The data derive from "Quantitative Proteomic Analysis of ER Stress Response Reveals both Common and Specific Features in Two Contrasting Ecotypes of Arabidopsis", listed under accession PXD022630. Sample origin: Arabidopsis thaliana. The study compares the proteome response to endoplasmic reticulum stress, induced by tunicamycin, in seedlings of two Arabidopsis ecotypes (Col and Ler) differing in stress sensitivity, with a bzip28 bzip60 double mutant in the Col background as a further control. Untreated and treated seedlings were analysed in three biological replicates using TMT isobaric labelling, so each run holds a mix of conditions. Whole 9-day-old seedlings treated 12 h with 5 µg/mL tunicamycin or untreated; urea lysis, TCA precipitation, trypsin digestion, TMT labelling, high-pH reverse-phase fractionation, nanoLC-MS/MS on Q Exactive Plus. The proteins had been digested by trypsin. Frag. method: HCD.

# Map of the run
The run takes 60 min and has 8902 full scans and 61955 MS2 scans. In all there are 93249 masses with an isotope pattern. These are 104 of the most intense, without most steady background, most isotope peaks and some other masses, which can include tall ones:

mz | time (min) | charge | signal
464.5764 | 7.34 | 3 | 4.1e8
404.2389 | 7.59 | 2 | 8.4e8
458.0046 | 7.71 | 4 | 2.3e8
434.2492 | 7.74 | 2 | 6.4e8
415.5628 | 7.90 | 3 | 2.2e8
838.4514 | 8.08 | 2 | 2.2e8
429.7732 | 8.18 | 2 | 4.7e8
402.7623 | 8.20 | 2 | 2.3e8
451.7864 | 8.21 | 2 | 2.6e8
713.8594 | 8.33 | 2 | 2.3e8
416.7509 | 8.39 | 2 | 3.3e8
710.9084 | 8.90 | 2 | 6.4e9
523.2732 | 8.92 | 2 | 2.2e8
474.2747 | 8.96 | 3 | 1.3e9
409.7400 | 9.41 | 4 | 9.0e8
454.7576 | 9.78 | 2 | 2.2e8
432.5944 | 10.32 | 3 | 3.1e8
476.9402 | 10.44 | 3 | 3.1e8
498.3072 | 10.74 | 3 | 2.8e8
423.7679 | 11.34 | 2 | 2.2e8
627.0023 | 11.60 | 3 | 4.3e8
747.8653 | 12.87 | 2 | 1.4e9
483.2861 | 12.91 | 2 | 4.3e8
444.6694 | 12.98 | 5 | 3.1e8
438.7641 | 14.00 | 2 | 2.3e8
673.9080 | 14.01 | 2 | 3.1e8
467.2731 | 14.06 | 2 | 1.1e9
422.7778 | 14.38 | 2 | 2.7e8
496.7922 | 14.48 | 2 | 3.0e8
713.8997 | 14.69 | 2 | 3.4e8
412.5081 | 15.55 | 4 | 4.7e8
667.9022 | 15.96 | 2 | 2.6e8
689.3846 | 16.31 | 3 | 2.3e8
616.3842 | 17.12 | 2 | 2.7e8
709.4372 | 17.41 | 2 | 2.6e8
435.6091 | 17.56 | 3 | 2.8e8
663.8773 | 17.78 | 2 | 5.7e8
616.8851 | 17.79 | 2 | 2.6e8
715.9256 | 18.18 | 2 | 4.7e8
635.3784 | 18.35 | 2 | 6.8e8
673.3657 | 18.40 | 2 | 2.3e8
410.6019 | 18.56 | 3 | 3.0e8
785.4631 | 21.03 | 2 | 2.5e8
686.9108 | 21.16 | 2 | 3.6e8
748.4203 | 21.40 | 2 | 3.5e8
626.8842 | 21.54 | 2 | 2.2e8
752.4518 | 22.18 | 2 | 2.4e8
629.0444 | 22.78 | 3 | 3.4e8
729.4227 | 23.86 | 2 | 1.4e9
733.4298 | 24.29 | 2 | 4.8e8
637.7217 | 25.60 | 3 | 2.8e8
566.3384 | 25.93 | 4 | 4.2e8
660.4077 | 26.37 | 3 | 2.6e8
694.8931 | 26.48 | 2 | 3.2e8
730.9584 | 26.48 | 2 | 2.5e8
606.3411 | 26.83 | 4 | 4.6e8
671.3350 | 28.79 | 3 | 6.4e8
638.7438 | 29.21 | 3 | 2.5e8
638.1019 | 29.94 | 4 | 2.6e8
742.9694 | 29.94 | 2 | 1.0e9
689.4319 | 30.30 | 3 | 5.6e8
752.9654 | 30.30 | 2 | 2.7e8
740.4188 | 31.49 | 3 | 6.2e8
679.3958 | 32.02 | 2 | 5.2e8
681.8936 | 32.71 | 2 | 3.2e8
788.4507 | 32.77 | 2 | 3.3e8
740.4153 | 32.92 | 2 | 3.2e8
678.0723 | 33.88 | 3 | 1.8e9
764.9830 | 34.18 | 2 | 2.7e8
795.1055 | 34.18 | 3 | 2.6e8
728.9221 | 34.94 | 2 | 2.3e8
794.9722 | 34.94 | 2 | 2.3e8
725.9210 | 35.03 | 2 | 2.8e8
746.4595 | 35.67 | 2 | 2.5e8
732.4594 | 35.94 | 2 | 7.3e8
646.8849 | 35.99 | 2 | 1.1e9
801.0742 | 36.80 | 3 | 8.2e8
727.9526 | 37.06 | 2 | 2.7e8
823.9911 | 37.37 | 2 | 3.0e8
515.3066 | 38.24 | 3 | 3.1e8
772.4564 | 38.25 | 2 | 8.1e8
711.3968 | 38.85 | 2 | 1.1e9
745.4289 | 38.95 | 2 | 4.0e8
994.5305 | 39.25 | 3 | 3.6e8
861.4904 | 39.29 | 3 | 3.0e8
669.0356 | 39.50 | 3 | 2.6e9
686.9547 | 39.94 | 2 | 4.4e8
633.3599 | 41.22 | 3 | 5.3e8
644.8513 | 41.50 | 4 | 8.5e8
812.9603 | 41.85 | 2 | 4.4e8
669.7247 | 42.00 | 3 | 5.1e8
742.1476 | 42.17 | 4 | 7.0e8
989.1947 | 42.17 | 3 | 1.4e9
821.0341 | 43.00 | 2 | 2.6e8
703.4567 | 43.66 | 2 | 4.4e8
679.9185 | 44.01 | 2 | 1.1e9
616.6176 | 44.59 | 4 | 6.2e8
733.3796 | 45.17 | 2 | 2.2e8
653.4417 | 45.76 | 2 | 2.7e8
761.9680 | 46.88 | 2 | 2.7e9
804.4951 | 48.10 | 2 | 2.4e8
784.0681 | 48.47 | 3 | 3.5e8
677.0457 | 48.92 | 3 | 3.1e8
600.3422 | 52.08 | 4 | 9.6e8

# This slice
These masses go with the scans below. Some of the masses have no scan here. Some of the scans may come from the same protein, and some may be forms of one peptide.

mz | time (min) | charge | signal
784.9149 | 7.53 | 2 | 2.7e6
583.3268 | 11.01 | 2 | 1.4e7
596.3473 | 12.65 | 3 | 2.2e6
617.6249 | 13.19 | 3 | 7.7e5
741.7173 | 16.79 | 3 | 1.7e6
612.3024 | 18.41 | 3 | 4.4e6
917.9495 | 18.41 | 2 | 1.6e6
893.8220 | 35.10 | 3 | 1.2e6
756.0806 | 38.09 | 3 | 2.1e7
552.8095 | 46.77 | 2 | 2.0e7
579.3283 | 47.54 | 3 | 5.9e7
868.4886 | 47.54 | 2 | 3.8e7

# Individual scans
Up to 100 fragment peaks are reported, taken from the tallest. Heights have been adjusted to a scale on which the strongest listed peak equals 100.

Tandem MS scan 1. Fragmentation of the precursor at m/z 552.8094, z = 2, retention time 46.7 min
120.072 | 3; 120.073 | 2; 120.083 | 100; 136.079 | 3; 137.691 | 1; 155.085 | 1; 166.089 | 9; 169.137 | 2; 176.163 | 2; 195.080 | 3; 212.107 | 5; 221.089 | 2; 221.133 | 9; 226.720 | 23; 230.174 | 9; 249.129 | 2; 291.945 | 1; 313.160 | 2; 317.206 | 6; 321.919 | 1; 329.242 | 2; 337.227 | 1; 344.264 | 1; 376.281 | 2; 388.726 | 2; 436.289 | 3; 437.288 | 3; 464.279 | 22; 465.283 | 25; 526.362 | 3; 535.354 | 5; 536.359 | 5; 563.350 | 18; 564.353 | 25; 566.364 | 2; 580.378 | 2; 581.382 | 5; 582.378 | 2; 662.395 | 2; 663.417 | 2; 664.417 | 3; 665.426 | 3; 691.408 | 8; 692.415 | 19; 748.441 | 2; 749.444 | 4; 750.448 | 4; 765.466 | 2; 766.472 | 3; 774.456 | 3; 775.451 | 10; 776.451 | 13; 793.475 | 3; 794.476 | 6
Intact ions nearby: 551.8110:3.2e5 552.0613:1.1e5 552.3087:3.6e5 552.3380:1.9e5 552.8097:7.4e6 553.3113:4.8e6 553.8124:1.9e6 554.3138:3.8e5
Assignment: [TMT6plex]-SFVQTFF
Estimated probability: 0.99
Interpreted peaks: immonium F 120.083 | y1+ 166.089 | internal TF-CO 221.133 | cleaved tag 230.174 | internal TF 249.129 | y2+ 313.160 | b1+ 317.206 | a2+ 436.289 | b2+ 464.279 | a3+ 535.354 | b3+ 563.350 | a4+ 663.417 | b4+ 691.408 | b5-H2O+ 774.456

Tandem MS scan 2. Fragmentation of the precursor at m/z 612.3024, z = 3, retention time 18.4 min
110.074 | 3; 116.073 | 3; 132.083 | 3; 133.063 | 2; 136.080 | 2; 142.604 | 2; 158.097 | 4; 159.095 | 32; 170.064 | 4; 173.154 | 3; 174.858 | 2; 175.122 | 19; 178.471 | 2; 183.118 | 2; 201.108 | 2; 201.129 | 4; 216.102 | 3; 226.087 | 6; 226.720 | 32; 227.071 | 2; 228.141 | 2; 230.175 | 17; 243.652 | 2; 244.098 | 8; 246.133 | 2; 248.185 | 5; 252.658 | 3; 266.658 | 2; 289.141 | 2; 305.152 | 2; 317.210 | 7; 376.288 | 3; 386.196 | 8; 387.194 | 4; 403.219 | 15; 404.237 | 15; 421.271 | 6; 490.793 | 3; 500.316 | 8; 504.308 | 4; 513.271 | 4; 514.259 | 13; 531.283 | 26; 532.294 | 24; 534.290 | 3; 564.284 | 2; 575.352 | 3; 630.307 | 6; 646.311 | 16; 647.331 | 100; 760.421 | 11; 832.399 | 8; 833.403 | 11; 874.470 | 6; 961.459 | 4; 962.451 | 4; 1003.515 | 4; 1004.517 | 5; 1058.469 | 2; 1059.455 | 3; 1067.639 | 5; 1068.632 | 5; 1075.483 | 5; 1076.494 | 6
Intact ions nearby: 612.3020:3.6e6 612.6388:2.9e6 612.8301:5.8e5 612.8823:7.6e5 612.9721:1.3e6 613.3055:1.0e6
Assignment: [TMT6plex]-SSQDINEWDQPMR
Estimated probability: 0.99
Interpreted peaks: y1-NH3+ 158.097 | immonium W 159.095 | y1+ 175.122 | internal SQ 216.102 | internal IN 228.141 | cleaved tag 230.175 | internal QD 244.098 | y2-NH3+ 289.141 | b1+ 317.210 | y3-NH3+ 386.196 | y3-NH3+ 13C 387.194 | y3+ 403.219 | b2+ 404.237 | a3+ 504.308 | y4-H2O+ 513.271 | y4-NH3+ 514.259 | y4+ 531.283 | b3+ 532.294 | b4-NH3+ 630.307 | y5+ 646.311 | b4+ 647.331 | b5+ 760.421 | y6+ 832.399 | b6+ 874.470 | y7+ 961.459 | y7+ 13C 962.451 | b7+ 1003.515 | y8-NH3+ 1058.469 | y8+ 1075.483

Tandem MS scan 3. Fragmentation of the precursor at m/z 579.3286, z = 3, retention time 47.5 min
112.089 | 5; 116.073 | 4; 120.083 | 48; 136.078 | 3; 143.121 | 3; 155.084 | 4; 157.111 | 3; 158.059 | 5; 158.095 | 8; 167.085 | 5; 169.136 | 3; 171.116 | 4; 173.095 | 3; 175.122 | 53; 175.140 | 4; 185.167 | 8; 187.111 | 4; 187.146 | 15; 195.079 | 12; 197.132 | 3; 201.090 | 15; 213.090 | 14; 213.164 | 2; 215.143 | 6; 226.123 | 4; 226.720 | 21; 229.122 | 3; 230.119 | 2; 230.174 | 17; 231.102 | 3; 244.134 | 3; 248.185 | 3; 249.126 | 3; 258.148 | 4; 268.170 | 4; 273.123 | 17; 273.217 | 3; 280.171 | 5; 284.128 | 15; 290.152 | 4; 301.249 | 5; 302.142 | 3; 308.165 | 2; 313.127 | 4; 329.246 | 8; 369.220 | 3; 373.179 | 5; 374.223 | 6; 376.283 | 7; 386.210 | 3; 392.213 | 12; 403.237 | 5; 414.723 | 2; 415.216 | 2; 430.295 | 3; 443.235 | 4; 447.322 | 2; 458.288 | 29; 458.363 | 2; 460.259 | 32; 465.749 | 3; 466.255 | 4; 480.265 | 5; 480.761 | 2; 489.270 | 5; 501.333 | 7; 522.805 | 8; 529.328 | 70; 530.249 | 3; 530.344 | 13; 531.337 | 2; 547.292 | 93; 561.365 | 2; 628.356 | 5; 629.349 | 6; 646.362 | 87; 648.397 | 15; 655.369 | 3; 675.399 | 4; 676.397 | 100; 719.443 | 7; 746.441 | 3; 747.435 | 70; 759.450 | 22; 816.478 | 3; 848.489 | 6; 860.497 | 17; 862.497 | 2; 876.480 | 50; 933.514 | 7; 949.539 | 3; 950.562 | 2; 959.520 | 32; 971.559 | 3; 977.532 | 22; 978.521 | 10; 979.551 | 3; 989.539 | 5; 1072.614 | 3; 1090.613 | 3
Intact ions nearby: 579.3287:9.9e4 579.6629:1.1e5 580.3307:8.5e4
Assignment: [TMT6plex]-VEAFAETLVSGLDR
Estimated probability: 0.99
Interpreted peaks: immonium R-NH3 112.089 | immonium F 120.083 | internal GL-CO 143.121 | y1-H2O+ 157.111 | y1-NH3+ 158.095 | internal GL 171.116 | internal EA-CO 173.095 | y1+ 175.122 | internal LV-CO 185.167 | internal VS 187.111 | internal TL-CO 187.146 | internal TL-H2O 197.132 | internal EA 201.090 | internal ET-H2O 213.090 | internal LV 213.164 | internal TL 215.143 | internal VSG-H2O 226.123 | internal LD 229.122 | cleaved tag 230.174 | internal ET 231.102 | internal VSG 244.134 | internal SGL 258.148 | y2-NH3+ 273.123 | internal AET-H2O 284.128 | y2+ 290.152 | a1+ 301.249 | internal AET 302.142 | b1+ 329.246 | internal SGLD 373.179 | y3-NH3+ 386.210 | y3+ 403.237 | a2+ 430.295 | y4-NH3+ 443.235 | b2+ 458.288 | y4+ 460.259 | a3+ 501.333 | b3+ 529.328 | y5+ 547.292 | y6-H2O+ 628.356 | y6+ 646.362 | a4+ 648.397 | b4+ 676.397 | a5+ 719.443 | b5+ 747.435 | y7+ 759.450 | a6+ 848.489 | y8+ 860.497 | b6+ 876.480 | a7+ 949.539 | b7-H2O+ 959.520 | b7+ 977.532 | b7+ 13C 978.521 | y9+ 989.539 | b8-H2O+ 1072.614 | b8+ 1090.613

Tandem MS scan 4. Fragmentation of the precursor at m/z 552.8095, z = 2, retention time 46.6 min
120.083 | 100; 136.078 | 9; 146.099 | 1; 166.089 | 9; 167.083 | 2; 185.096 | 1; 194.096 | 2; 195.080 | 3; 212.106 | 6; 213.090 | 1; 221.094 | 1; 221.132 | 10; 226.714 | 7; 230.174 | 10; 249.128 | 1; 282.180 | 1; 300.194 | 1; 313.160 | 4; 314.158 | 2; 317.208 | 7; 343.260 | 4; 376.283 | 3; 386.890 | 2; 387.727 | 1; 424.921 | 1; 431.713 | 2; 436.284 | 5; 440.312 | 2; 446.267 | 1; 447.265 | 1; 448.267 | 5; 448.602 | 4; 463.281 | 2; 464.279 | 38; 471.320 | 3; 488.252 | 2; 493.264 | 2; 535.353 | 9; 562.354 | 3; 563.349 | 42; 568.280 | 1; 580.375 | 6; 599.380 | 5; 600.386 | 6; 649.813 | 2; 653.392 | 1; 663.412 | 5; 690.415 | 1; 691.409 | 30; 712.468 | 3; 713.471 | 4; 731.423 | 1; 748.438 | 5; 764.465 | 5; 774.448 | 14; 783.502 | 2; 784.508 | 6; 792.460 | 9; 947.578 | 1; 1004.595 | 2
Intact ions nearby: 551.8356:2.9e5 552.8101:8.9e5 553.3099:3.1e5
The same precursor as scan 1 and at about the same time. Recurring here: that scan's b1+, b2+, b3+, b4+, y1+ and y2+.
Assignment: [TMT6plex]-SFVQTFF
Estimated probability: 0.99
Interpreted peaks: immonium F 120.083 | y1+ 166.089 | internal TF-CO 221.132 | cleaved tag 230.174 | internal TF 249.128 | y2+ 313.160 | y2+ 13C 314.158 | b1+ 317.208 | a2+ 436.284 | b2-H2O+ 446.267 | b2+ 464.279 | a3+ 535.353 | b3+ 563.349 | a4+ 663.412 | b4+ 691.409 | a5+ 764.465 | b5-H2O+ 774.448 | b5+ 792.460

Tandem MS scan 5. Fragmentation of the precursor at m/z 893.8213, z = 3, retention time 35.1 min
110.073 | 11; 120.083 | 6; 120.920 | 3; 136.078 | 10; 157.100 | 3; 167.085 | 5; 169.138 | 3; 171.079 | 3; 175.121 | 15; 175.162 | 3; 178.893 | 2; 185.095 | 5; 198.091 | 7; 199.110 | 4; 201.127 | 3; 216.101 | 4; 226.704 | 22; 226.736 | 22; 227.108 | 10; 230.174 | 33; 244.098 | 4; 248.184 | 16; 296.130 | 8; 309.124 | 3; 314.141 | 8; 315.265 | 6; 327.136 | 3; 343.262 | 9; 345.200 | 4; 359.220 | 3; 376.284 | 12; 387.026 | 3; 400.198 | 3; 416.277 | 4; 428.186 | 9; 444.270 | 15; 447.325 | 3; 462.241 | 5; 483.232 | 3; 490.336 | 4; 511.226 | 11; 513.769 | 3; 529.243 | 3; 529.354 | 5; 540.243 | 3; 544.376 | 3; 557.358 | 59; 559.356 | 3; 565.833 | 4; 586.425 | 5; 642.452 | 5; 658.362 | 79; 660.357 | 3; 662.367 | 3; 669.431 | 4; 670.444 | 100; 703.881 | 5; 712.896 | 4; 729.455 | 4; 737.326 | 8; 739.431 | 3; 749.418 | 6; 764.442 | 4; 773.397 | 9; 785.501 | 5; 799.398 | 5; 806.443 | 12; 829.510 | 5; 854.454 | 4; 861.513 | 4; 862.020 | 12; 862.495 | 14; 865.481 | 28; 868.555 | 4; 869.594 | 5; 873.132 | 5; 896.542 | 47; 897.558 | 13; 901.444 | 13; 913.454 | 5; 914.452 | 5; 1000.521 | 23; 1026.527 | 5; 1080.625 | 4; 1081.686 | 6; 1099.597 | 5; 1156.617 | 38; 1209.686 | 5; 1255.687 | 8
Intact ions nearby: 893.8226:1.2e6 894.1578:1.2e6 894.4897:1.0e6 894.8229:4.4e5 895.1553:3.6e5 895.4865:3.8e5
Assignment: [TMT6plex]-DVLIPEPSENTVGVVQDPVSAER
Estimated probability: 0.99
Interpreted peaks: internal VG 157.100 | internal PS-H2O 167.085 | y1+ 175.121 | internal PS 185.095 | internal NT-H2O 198.091 | internal PE-CO 199.110 | internal TV 201.127 | internal NT 216.101 | internal PE 227.108 | cleaved tag 230.174 | internal EN 244.098 | internal EPS-H2O 296.130 | internal EPS 314.141 | b1+ 345.200 | a2+ 416.277 | internal PSEN 428.186 | b2+ 444.270 | y4+ 462.241 | a3+ 529.354 | internal PEPSE 540.243 | b3+ 557.358 | a4+ 642.452 | y6+ 658.362 | b4+ 670.444 | y7+ 773.397 | a6+ 868.555 | b6+ 896.542 | b6+ 13C 897.558 | y8+ 901.444 | y9+ 1000.521 | b8+ 1080.625 | y10+ 1099.597 | y11+ 1156.617 | b9+ 1209.686 | y12+ 1255.687

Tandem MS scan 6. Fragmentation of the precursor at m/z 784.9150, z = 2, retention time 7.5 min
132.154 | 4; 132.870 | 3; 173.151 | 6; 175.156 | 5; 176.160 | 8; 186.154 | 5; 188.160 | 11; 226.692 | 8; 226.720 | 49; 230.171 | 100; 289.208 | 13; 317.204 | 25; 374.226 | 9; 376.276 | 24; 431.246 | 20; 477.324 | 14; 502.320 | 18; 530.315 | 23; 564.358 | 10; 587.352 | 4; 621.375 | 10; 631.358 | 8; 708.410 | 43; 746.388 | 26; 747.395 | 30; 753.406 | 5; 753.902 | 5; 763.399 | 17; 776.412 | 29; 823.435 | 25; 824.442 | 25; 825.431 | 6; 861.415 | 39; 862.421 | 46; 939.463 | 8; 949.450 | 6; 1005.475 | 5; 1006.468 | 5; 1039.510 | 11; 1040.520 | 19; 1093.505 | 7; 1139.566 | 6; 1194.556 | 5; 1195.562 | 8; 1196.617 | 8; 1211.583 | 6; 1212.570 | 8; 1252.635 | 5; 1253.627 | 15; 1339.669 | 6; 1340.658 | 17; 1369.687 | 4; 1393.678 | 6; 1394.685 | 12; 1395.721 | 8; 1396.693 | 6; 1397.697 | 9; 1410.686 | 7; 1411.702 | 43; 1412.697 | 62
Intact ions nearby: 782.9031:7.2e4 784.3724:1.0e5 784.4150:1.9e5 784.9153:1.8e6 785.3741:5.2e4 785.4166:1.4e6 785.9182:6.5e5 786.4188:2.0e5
Assignment: [TMT6plex]-SGGVTDDSGSTK[TMT6plex]
Estimated probability: 0.90
Interpreted peaks: cleaved tag 230.171 | a1+ 289.208 | b1+ 317.204 | b2+ 374.226 | y1+ 376.276 | b3+ 431.246 | y2+ 477.324 | a4+ 502.320 | b4+ 530.315 | y3+ 564.358 | y4+ 621.375 | b5+ 631.358 | y5+ 708.410 | b6+ 746.388 | y6+ 823.435 | y6+ 13C 824.442 | y6+ 13C2 825.431 | b7+ 861.415 | b9+ 1005.475 | b9+ 13C 1006.468 | y8+ 1039.510 | y11+ 1252.635

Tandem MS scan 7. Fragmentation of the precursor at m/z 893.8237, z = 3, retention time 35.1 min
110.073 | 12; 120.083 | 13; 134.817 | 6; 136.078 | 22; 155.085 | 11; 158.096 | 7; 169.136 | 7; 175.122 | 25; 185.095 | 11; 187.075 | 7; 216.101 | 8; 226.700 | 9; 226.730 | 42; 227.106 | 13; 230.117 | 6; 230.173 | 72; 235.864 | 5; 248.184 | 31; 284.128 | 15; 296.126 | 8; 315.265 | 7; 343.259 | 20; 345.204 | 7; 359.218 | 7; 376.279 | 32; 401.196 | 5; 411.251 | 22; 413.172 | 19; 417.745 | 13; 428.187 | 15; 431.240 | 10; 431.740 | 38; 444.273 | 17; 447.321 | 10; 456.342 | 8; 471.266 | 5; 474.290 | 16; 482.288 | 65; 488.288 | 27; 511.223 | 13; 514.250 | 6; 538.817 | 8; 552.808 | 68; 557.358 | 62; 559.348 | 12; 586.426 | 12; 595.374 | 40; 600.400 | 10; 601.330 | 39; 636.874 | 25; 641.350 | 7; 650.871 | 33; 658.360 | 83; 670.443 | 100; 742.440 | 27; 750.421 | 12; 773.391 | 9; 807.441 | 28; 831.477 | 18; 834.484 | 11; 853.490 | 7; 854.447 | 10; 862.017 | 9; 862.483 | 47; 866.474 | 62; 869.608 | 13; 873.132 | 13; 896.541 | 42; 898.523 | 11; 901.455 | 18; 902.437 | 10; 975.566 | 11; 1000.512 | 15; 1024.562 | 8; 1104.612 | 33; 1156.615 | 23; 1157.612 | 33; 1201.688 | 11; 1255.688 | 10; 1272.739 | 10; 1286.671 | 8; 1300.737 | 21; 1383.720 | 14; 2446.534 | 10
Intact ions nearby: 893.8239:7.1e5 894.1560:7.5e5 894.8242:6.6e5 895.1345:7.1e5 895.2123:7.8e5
The same precursor as scan 5 and at about the same time. Recurring here: scan 5's b6+, y1+, y6+, y7+, y8+, y9+, y11+ and y12+.
Assignment: [TMT6plex]-DVLIPEPSENTVGVVQDPVSAER
Estimated probability: 0.99
Interpreted peaks: y1-NH3+ 158.096 | y1+ 175.122 | cleaved tag 230.173 | b1+ 345.204 | internal PSEN 428.187 | b2+ 444.273 | b3+ 557.358 | y6+ 658.360 | b4+ 670.443 | y7+ 773.391 | b6+ 896.541 | y8+ 901.455 | y9+ 1000.512 | y11+ 1156.615 | y12+ 1255.688

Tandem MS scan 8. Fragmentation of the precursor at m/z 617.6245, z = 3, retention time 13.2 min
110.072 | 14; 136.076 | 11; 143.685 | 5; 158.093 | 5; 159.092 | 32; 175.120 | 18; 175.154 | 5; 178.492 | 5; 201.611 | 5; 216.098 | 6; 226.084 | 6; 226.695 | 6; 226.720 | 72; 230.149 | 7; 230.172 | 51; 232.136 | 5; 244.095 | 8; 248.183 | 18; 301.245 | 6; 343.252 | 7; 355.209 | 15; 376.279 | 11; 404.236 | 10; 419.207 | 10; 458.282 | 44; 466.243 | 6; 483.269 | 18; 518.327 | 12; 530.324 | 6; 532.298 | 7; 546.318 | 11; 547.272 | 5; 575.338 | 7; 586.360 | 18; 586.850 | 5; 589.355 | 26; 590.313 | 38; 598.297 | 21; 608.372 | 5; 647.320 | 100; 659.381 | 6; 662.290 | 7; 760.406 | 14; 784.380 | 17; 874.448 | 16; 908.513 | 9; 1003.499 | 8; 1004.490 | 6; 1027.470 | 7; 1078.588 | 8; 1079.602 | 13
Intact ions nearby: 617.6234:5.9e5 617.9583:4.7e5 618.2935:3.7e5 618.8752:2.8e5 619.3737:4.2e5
Compared with scan 2, the neutral mass is about 15.97 Da heavier. Recurring here: scan 2's b2+, b3+, b4+, b5+, b7+ and y1+. Moved by the same mass: that scan's y5+ to 662.290.
Assignment: [TMT6plex]-SSQDINEWDQPM[Oxidation]R
Estimated probability: 0.90
Interpreted peaks: y1-NH3+ 158.093 | immonium W 159.092 | y1+ 175.120 | cleaved tag 230.172 | y3-CH4SO+ 355.209 | b2+ 404.236 | y3+ 419.207 | y4-CH4SO+ 483.269 | b3+ 532.298 | y4+ 547.272 | y5-CH4SO+ 598.297 | b4+ 647.320 | y5+ 662.290 | b5+ 760.406 | y6-CH4SO+ 784.380 | b6+ 874.448 | b7+ 1003.499 | b7+ 13C 1004.490 | y8-CH4SO+ 1027.470

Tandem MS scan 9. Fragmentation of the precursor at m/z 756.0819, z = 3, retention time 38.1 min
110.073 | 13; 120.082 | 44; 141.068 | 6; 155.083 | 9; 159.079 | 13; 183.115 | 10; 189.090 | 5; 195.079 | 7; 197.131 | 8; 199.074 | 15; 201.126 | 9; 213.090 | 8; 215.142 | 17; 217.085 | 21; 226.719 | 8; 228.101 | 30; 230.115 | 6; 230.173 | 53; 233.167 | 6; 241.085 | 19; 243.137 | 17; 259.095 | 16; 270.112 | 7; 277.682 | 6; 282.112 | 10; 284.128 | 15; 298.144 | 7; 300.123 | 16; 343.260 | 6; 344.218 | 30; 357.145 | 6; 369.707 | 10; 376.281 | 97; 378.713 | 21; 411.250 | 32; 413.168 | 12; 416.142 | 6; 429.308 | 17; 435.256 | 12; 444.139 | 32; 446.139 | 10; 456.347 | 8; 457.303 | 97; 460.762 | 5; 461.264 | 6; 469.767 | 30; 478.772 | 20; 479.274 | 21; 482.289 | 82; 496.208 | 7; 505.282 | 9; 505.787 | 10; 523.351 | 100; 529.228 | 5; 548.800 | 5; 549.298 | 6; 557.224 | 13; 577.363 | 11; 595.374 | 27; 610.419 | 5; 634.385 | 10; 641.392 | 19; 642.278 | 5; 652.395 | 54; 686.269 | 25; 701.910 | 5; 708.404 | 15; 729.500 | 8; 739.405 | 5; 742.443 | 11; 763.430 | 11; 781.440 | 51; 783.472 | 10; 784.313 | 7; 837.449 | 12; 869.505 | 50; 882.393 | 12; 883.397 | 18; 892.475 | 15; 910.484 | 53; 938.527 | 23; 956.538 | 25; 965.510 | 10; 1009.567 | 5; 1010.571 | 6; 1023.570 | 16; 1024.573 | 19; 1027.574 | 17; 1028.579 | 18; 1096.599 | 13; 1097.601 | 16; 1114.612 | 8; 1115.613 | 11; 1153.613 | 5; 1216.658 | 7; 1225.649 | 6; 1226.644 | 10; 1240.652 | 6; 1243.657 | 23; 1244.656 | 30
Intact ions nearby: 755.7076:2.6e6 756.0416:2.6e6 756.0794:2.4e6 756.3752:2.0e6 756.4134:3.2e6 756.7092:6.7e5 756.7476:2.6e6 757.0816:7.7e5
Assignment: [TMT6plex]-NLPSDISASEIEEEFK[TMT6plex]
Estimated probability: 0.99
Interpreted peaks: immonium F 120.082 | internal SA-H2O 141.068 | internal SA 159.079 | internal IS-H2O 183.115 | internal SE-CO 189.090 | internal SE-H2O 199.074 | internal IS 201.126 | internal EI-CO 215.142 | internal SE 217.085 | cleaved tag 230.173 | internal EE-H2O 241.085 | internal EI 243.137 | internal EE 259.095 | internal PSD-H2O 282.112 | internal PSD 300.123 | b1+ 344.218 | y1+ 376.281 | a2+ 429.308 | b2+ 457.303 | y2+ 523.351 | y3-H2O+ 634.385 | b4+ 641.392 | y3+ 652.395 | y4-H2O+ 763.430 | y4+ 781.440 | b6+ 869.505 | y5-H2O+ 892.475 | y5+ 910.484 | b7-H2O+ 938.527 | b7+ 956.538 | b8-H2O+ 1009.567 | b8-H2O+ 13C 1010.571 | y6+ 1023.570 | y6+ 13C 1024.573 | b8+ 1027.574 | b8+ 13C 1028.579 | b9-H2O+ 1096.599 | b9-H2O+ 13C 1097.601 | b9+ 1114.612 | b9+ 13C 1115.613 | b10-H2O+ 1225.649 | b10+ 1243.657 | b10+ 13C 1244.656

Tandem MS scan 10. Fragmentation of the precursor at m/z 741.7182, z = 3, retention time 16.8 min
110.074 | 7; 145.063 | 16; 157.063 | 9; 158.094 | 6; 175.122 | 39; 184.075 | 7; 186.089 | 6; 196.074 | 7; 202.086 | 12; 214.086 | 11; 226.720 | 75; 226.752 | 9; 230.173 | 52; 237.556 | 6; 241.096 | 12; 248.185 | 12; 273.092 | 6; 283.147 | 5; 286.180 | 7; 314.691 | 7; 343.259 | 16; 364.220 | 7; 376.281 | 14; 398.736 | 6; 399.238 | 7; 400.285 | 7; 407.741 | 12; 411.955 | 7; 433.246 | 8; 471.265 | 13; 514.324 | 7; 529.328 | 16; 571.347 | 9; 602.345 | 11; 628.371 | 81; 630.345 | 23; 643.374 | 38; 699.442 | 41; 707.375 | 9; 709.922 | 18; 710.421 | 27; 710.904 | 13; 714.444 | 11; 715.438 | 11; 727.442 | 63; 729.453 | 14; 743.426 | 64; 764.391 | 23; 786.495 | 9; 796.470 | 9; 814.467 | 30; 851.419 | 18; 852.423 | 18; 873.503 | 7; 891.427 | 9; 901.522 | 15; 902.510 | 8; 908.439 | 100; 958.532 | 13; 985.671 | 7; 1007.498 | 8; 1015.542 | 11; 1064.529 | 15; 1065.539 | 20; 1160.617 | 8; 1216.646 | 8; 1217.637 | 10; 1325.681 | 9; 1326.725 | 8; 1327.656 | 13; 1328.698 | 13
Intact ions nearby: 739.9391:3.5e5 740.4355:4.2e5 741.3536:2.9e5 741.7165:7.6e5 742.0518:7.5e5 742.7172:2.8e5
Assignment: [TMT6plex]-LGGGGGVSSGGGSGVGSGSSNMLR
Estimated probability: 0.99
Interpreted peaks: y1-NH3+ 158.094 | y1+ 175.122 | internal SGG-H2O 184.075 | internal SGG 202.086 | cleaved tag 230.173 | b1+ 343.259 | b2+ 400.285 | b4+ 514.324 | b5+ 571.347 | b6+ 628.371 | a7+ 699.442 | y6+ 707.375 | b7+ 727.442 | y7+ 764.391 | b8-H2O+ 796.470 | b8+ 814.467 | y8+ 851.419 | y8+ 13C 852.423 | a9+ 873.503 | y9-NH3+ 891.427 | b9+ 901.522 | b9+ 13C 902.510 | y9+ 908.439 | b10+ 958.532 | y10+ 1007.498 | b11+ 1015.542 | y11+ 1064.529 | y11+ 13C 1065.539 | b14+ 1216.646 | b14+ 13C 1217.637

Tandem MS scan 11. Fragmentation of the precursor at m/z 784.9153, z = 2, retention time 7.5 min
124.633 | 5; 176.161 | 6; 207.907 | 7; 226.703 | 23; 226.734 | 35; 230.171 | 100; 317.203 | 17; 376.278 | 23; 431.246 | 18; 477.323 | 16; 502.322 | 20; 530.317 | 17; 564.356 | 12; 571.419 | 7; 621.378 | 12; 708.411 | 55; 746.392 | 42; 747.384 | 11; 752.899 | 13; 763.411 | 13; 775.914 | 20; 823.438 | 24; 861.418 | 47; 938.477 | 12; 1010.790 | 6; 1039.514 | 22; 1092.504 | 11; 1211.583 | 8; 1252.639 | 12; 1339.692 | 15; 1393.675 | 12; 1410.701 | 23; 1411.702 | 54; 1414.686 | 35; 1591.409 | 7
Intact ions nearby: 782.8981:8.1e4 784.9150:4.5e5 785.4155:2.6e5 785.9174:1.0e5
The same precursor as scan 6 and at about the same time. The peaks in common include that scan's b7+, y1+, y2+, y3+, y4+, y5+, y6+ and y8+.
Assignment: [TMT6plex]-SGGVTDDSGSTK[TMT6plex]
Estimated probability: 0.90
Interpreted peaks: cleaved tag 230.171 | b1+ 317.203 | y1+ 376.278 | b3+ 431.246 | y2+ 477.323 | a4+ 502.322 | b4+ 530.317 | y3+ 564.356 | y4+ 621.378 | y5+ 708.411 | b6+ 746.392 | b6+ 13C 747.384 | p-H2O++ 775.914 | y6+ 823.438 | b7+ 861.418 | y8+ 1039.514 | b10+ 1092.504

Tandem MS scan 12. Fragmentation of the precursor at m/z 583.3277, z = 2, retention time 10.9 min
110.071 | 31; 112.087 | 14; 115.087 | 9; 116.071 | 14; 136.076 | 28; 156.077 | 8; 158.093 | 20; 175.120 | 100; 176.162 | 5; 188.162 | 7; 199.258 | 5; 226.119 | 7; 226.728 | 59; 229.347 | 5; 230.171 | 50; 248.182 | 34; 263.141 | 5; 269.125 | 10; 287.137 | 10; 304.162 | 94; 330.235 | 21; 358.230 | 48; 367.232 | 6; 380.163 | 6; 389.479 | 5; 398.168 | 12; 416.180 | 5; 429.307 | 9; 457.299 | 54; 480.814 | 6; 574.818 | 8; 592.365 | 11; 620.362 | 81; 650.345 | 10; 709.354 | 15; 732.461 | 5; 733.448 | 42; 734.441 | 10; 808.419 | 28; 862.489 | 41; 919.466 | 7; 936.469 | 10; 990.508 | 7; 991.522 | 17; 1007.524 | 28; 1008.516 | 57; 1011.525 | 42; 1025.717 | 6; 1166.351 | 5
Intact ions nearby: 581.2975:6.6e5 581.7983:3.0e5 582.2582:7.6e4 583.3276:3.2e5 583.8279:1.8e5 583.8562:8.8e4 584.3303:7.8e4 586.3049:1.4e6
Assignment: [TMT6plex]-QVYIEER
Estimated probability: 0.99
Interpreted peaks: immonium R-NH3 112.087 | immonium Y 136.076 | y1-NH3+ 158.093 | y1+ 175.120 | cleaved tag 230.171 | internal VY 263.141 | y2-NH3+ 287.137 | y2+ 304.162 | a1+ 330.235 | b1+ 358.230 | y3-NH3+ 416.180 | a2+ 429.307 | b2+ 457.299 | p-NH3++ 574.818 | a3+ 592.365 | b3+ 620.362 | y5+ 709.354 | b4+ 733.448 | b4+ 13C 734.441 | y6+ 808.419 | b5+ 862.489

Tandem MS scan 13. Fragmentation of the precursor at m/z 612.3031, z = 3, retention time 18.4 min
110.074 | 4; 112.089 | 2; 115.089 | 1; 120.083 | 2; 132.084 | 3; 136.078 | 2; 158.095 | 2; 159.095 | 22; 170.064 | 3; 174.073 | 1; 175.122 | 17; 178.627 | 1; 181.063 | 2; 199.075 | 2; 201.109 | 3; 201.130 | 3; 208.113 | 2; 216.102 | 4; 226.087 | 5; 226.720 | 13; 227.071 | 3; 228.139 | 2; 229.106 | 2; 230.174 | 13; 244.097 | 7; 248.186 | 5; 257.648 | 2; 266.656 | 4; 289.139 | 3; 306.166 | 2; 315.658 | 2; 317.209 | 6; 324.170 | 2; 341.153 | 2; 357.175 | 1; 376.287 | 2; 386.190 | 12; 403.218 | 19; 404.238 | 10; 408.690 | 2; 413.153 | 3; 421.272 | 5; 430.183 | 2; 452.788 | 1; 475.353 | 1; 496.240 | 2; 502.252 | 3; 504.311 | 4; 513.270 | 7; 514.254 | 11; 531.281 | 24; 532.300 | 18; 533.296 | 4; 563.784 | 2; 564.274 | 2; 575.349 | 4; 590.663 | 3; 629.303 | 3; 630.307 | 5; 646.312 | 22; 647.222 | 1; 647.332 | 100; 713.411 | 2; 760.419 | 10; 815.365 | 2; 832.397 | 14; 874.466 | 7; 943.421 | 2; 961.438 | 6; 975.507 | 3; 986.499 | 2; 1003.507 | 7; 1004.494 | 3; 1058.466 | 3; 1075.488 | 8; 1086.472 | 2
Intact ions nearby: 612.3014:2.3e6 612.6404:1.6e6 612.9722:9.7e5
Same precursor as scan 2 and at about the same time. Shared peaks include that scan's b7+, y1+, y3+, y4+, y5+, y6+, y7+ and y8+.
Assignment: [TMT6plex]-SSQDINEWDQPMR
Estimated probability: 0.99
Interpreted peaks: immonium R-NH3 112.089 | y1-NH3+ 158.095 | immonium W 159.095 | y1+ 175.122 | internal PM-CO 201.109 | internal SQ 216.102 | internal IN 228.139 | internal PM 229.106 | cleaved tag 230.174 | internal QD 244.097 | y2-NH3+ 289.139 | y2+ 306.166 | b1+ 317.209 | internal DQP 341.153 | y3-NH3+ 386.190 | y3+ 403.218 | b2+ 404.238 | internal NEW 430.183 | a3+ 504.311 | y4-H2O+ 513.270 | y4-NH3+ 514.254 | y4+ 531.281 | b3+ 532.300 | b3+ 13C 533.296 | b4-NH3+ 630.307 | y5+ 646.312 | b4+ 647.332 | b5+ 760.419 | y6-NH3+ 815.365 | y6+ 832.397 | b6+ 874.466 | y7-H2O+ 943.421 | y7+ 961.438 | a7+ 975.507 | b7+ 1003.507 | b7+ 13C 1004.494 | y8-NH3+ 1058.466 | y8+ 1075.488

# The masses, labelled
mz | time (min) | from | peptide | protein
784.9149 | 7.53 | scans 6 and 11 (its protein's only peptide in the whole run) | [TMT6plex]-SGGVTDDSGSTK[TMT6plex] | FLA9 (rests on one peptide)
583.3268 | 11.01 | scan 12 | [TMT6plex]-QVYIEER | Nuclear transport factor 2 (NTF2) family protein with RNA binding (RRM-RBD-RNP motifs) domain-containing protein (A0A178UEZ1)
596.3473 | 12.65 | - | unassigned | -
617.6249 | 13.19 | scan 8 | [TMT6plex]-SSQDINEWDQPM[Oxidation]R | Nuclear transport factor 2 (NTF2) family protein with RNA binding (RRM-RBD-RNP motifs) domain-containing protein (A0A178UEZ1)
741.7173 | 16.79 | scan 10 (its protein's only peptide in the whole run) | [TMT6plex]-LGGGGGVSSGGGSGVGSGSSNMLR | Protein transport protein Sec61 subunit beta (A0A178UKY9) (rests on one peptide)
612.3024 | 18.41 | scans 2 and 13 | [TMT6plex]-SSQDINEWDQPMR | Nuclear transport factor 2 (NTF2) family protein with RNA binding (RRM-RBD-RNP motifs) domain-containing protein (A0A178UEZ1)
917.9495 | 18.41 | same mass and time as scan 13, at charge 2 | [TMT6plex]-SSQDINEWDQPMR | Nuclear transport factor 2 (NTF2) family protein with RNA binding (RRM-RBD-RNP motifs) domain-containing protein (A0A178UEZ1)
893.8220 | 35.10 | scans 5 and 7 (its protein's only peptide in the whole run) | [TMT6plex]-DVLIPEPSENTVGVVQDPVSAER | PTEN2B (rests on one peptide)
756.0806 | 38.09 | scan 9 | [TMT6plex]-NLPSDISASEIEEEFK[TMT6plex] | Nuclear transport factor 2 (NTF2) family protein with RNA binding (RRM-RBD-RNP motifs) domain-containing protein (A0A178UEZ1)
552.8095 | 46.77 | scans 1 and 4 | [TMT6plex]-SFVQTFF | Nuclear transport factor 2 (NTF2) family protein with RNA binding (RRM-RBD-RNP motifs) domain-containing protein (A0A178UEZ1)
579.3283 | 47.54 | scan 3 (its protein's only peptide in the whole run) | [TMT6plex]-VEAFAETLVSGLDR | PPD3 (rests on one peptide)
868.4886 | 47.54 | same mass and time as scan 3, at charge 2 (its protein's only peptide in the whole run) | [TMT6plex]-VEAFAETLVSGLDR | PPD3 (rests on one peptide)

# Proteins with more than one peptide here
- Scans 1, 2, 4, 8, 9, 12 and 13: 4 peptides of Nuclear transport factor 2 (NTF2) family protein with RNA binding (RRM-RBD-RNP motifs) domain-containing protein (AXX17_At5g42060, A0A178UEZ1). These scans cover residues 102-108, 263-275, 322-337 and 386-392 of its 450 residues.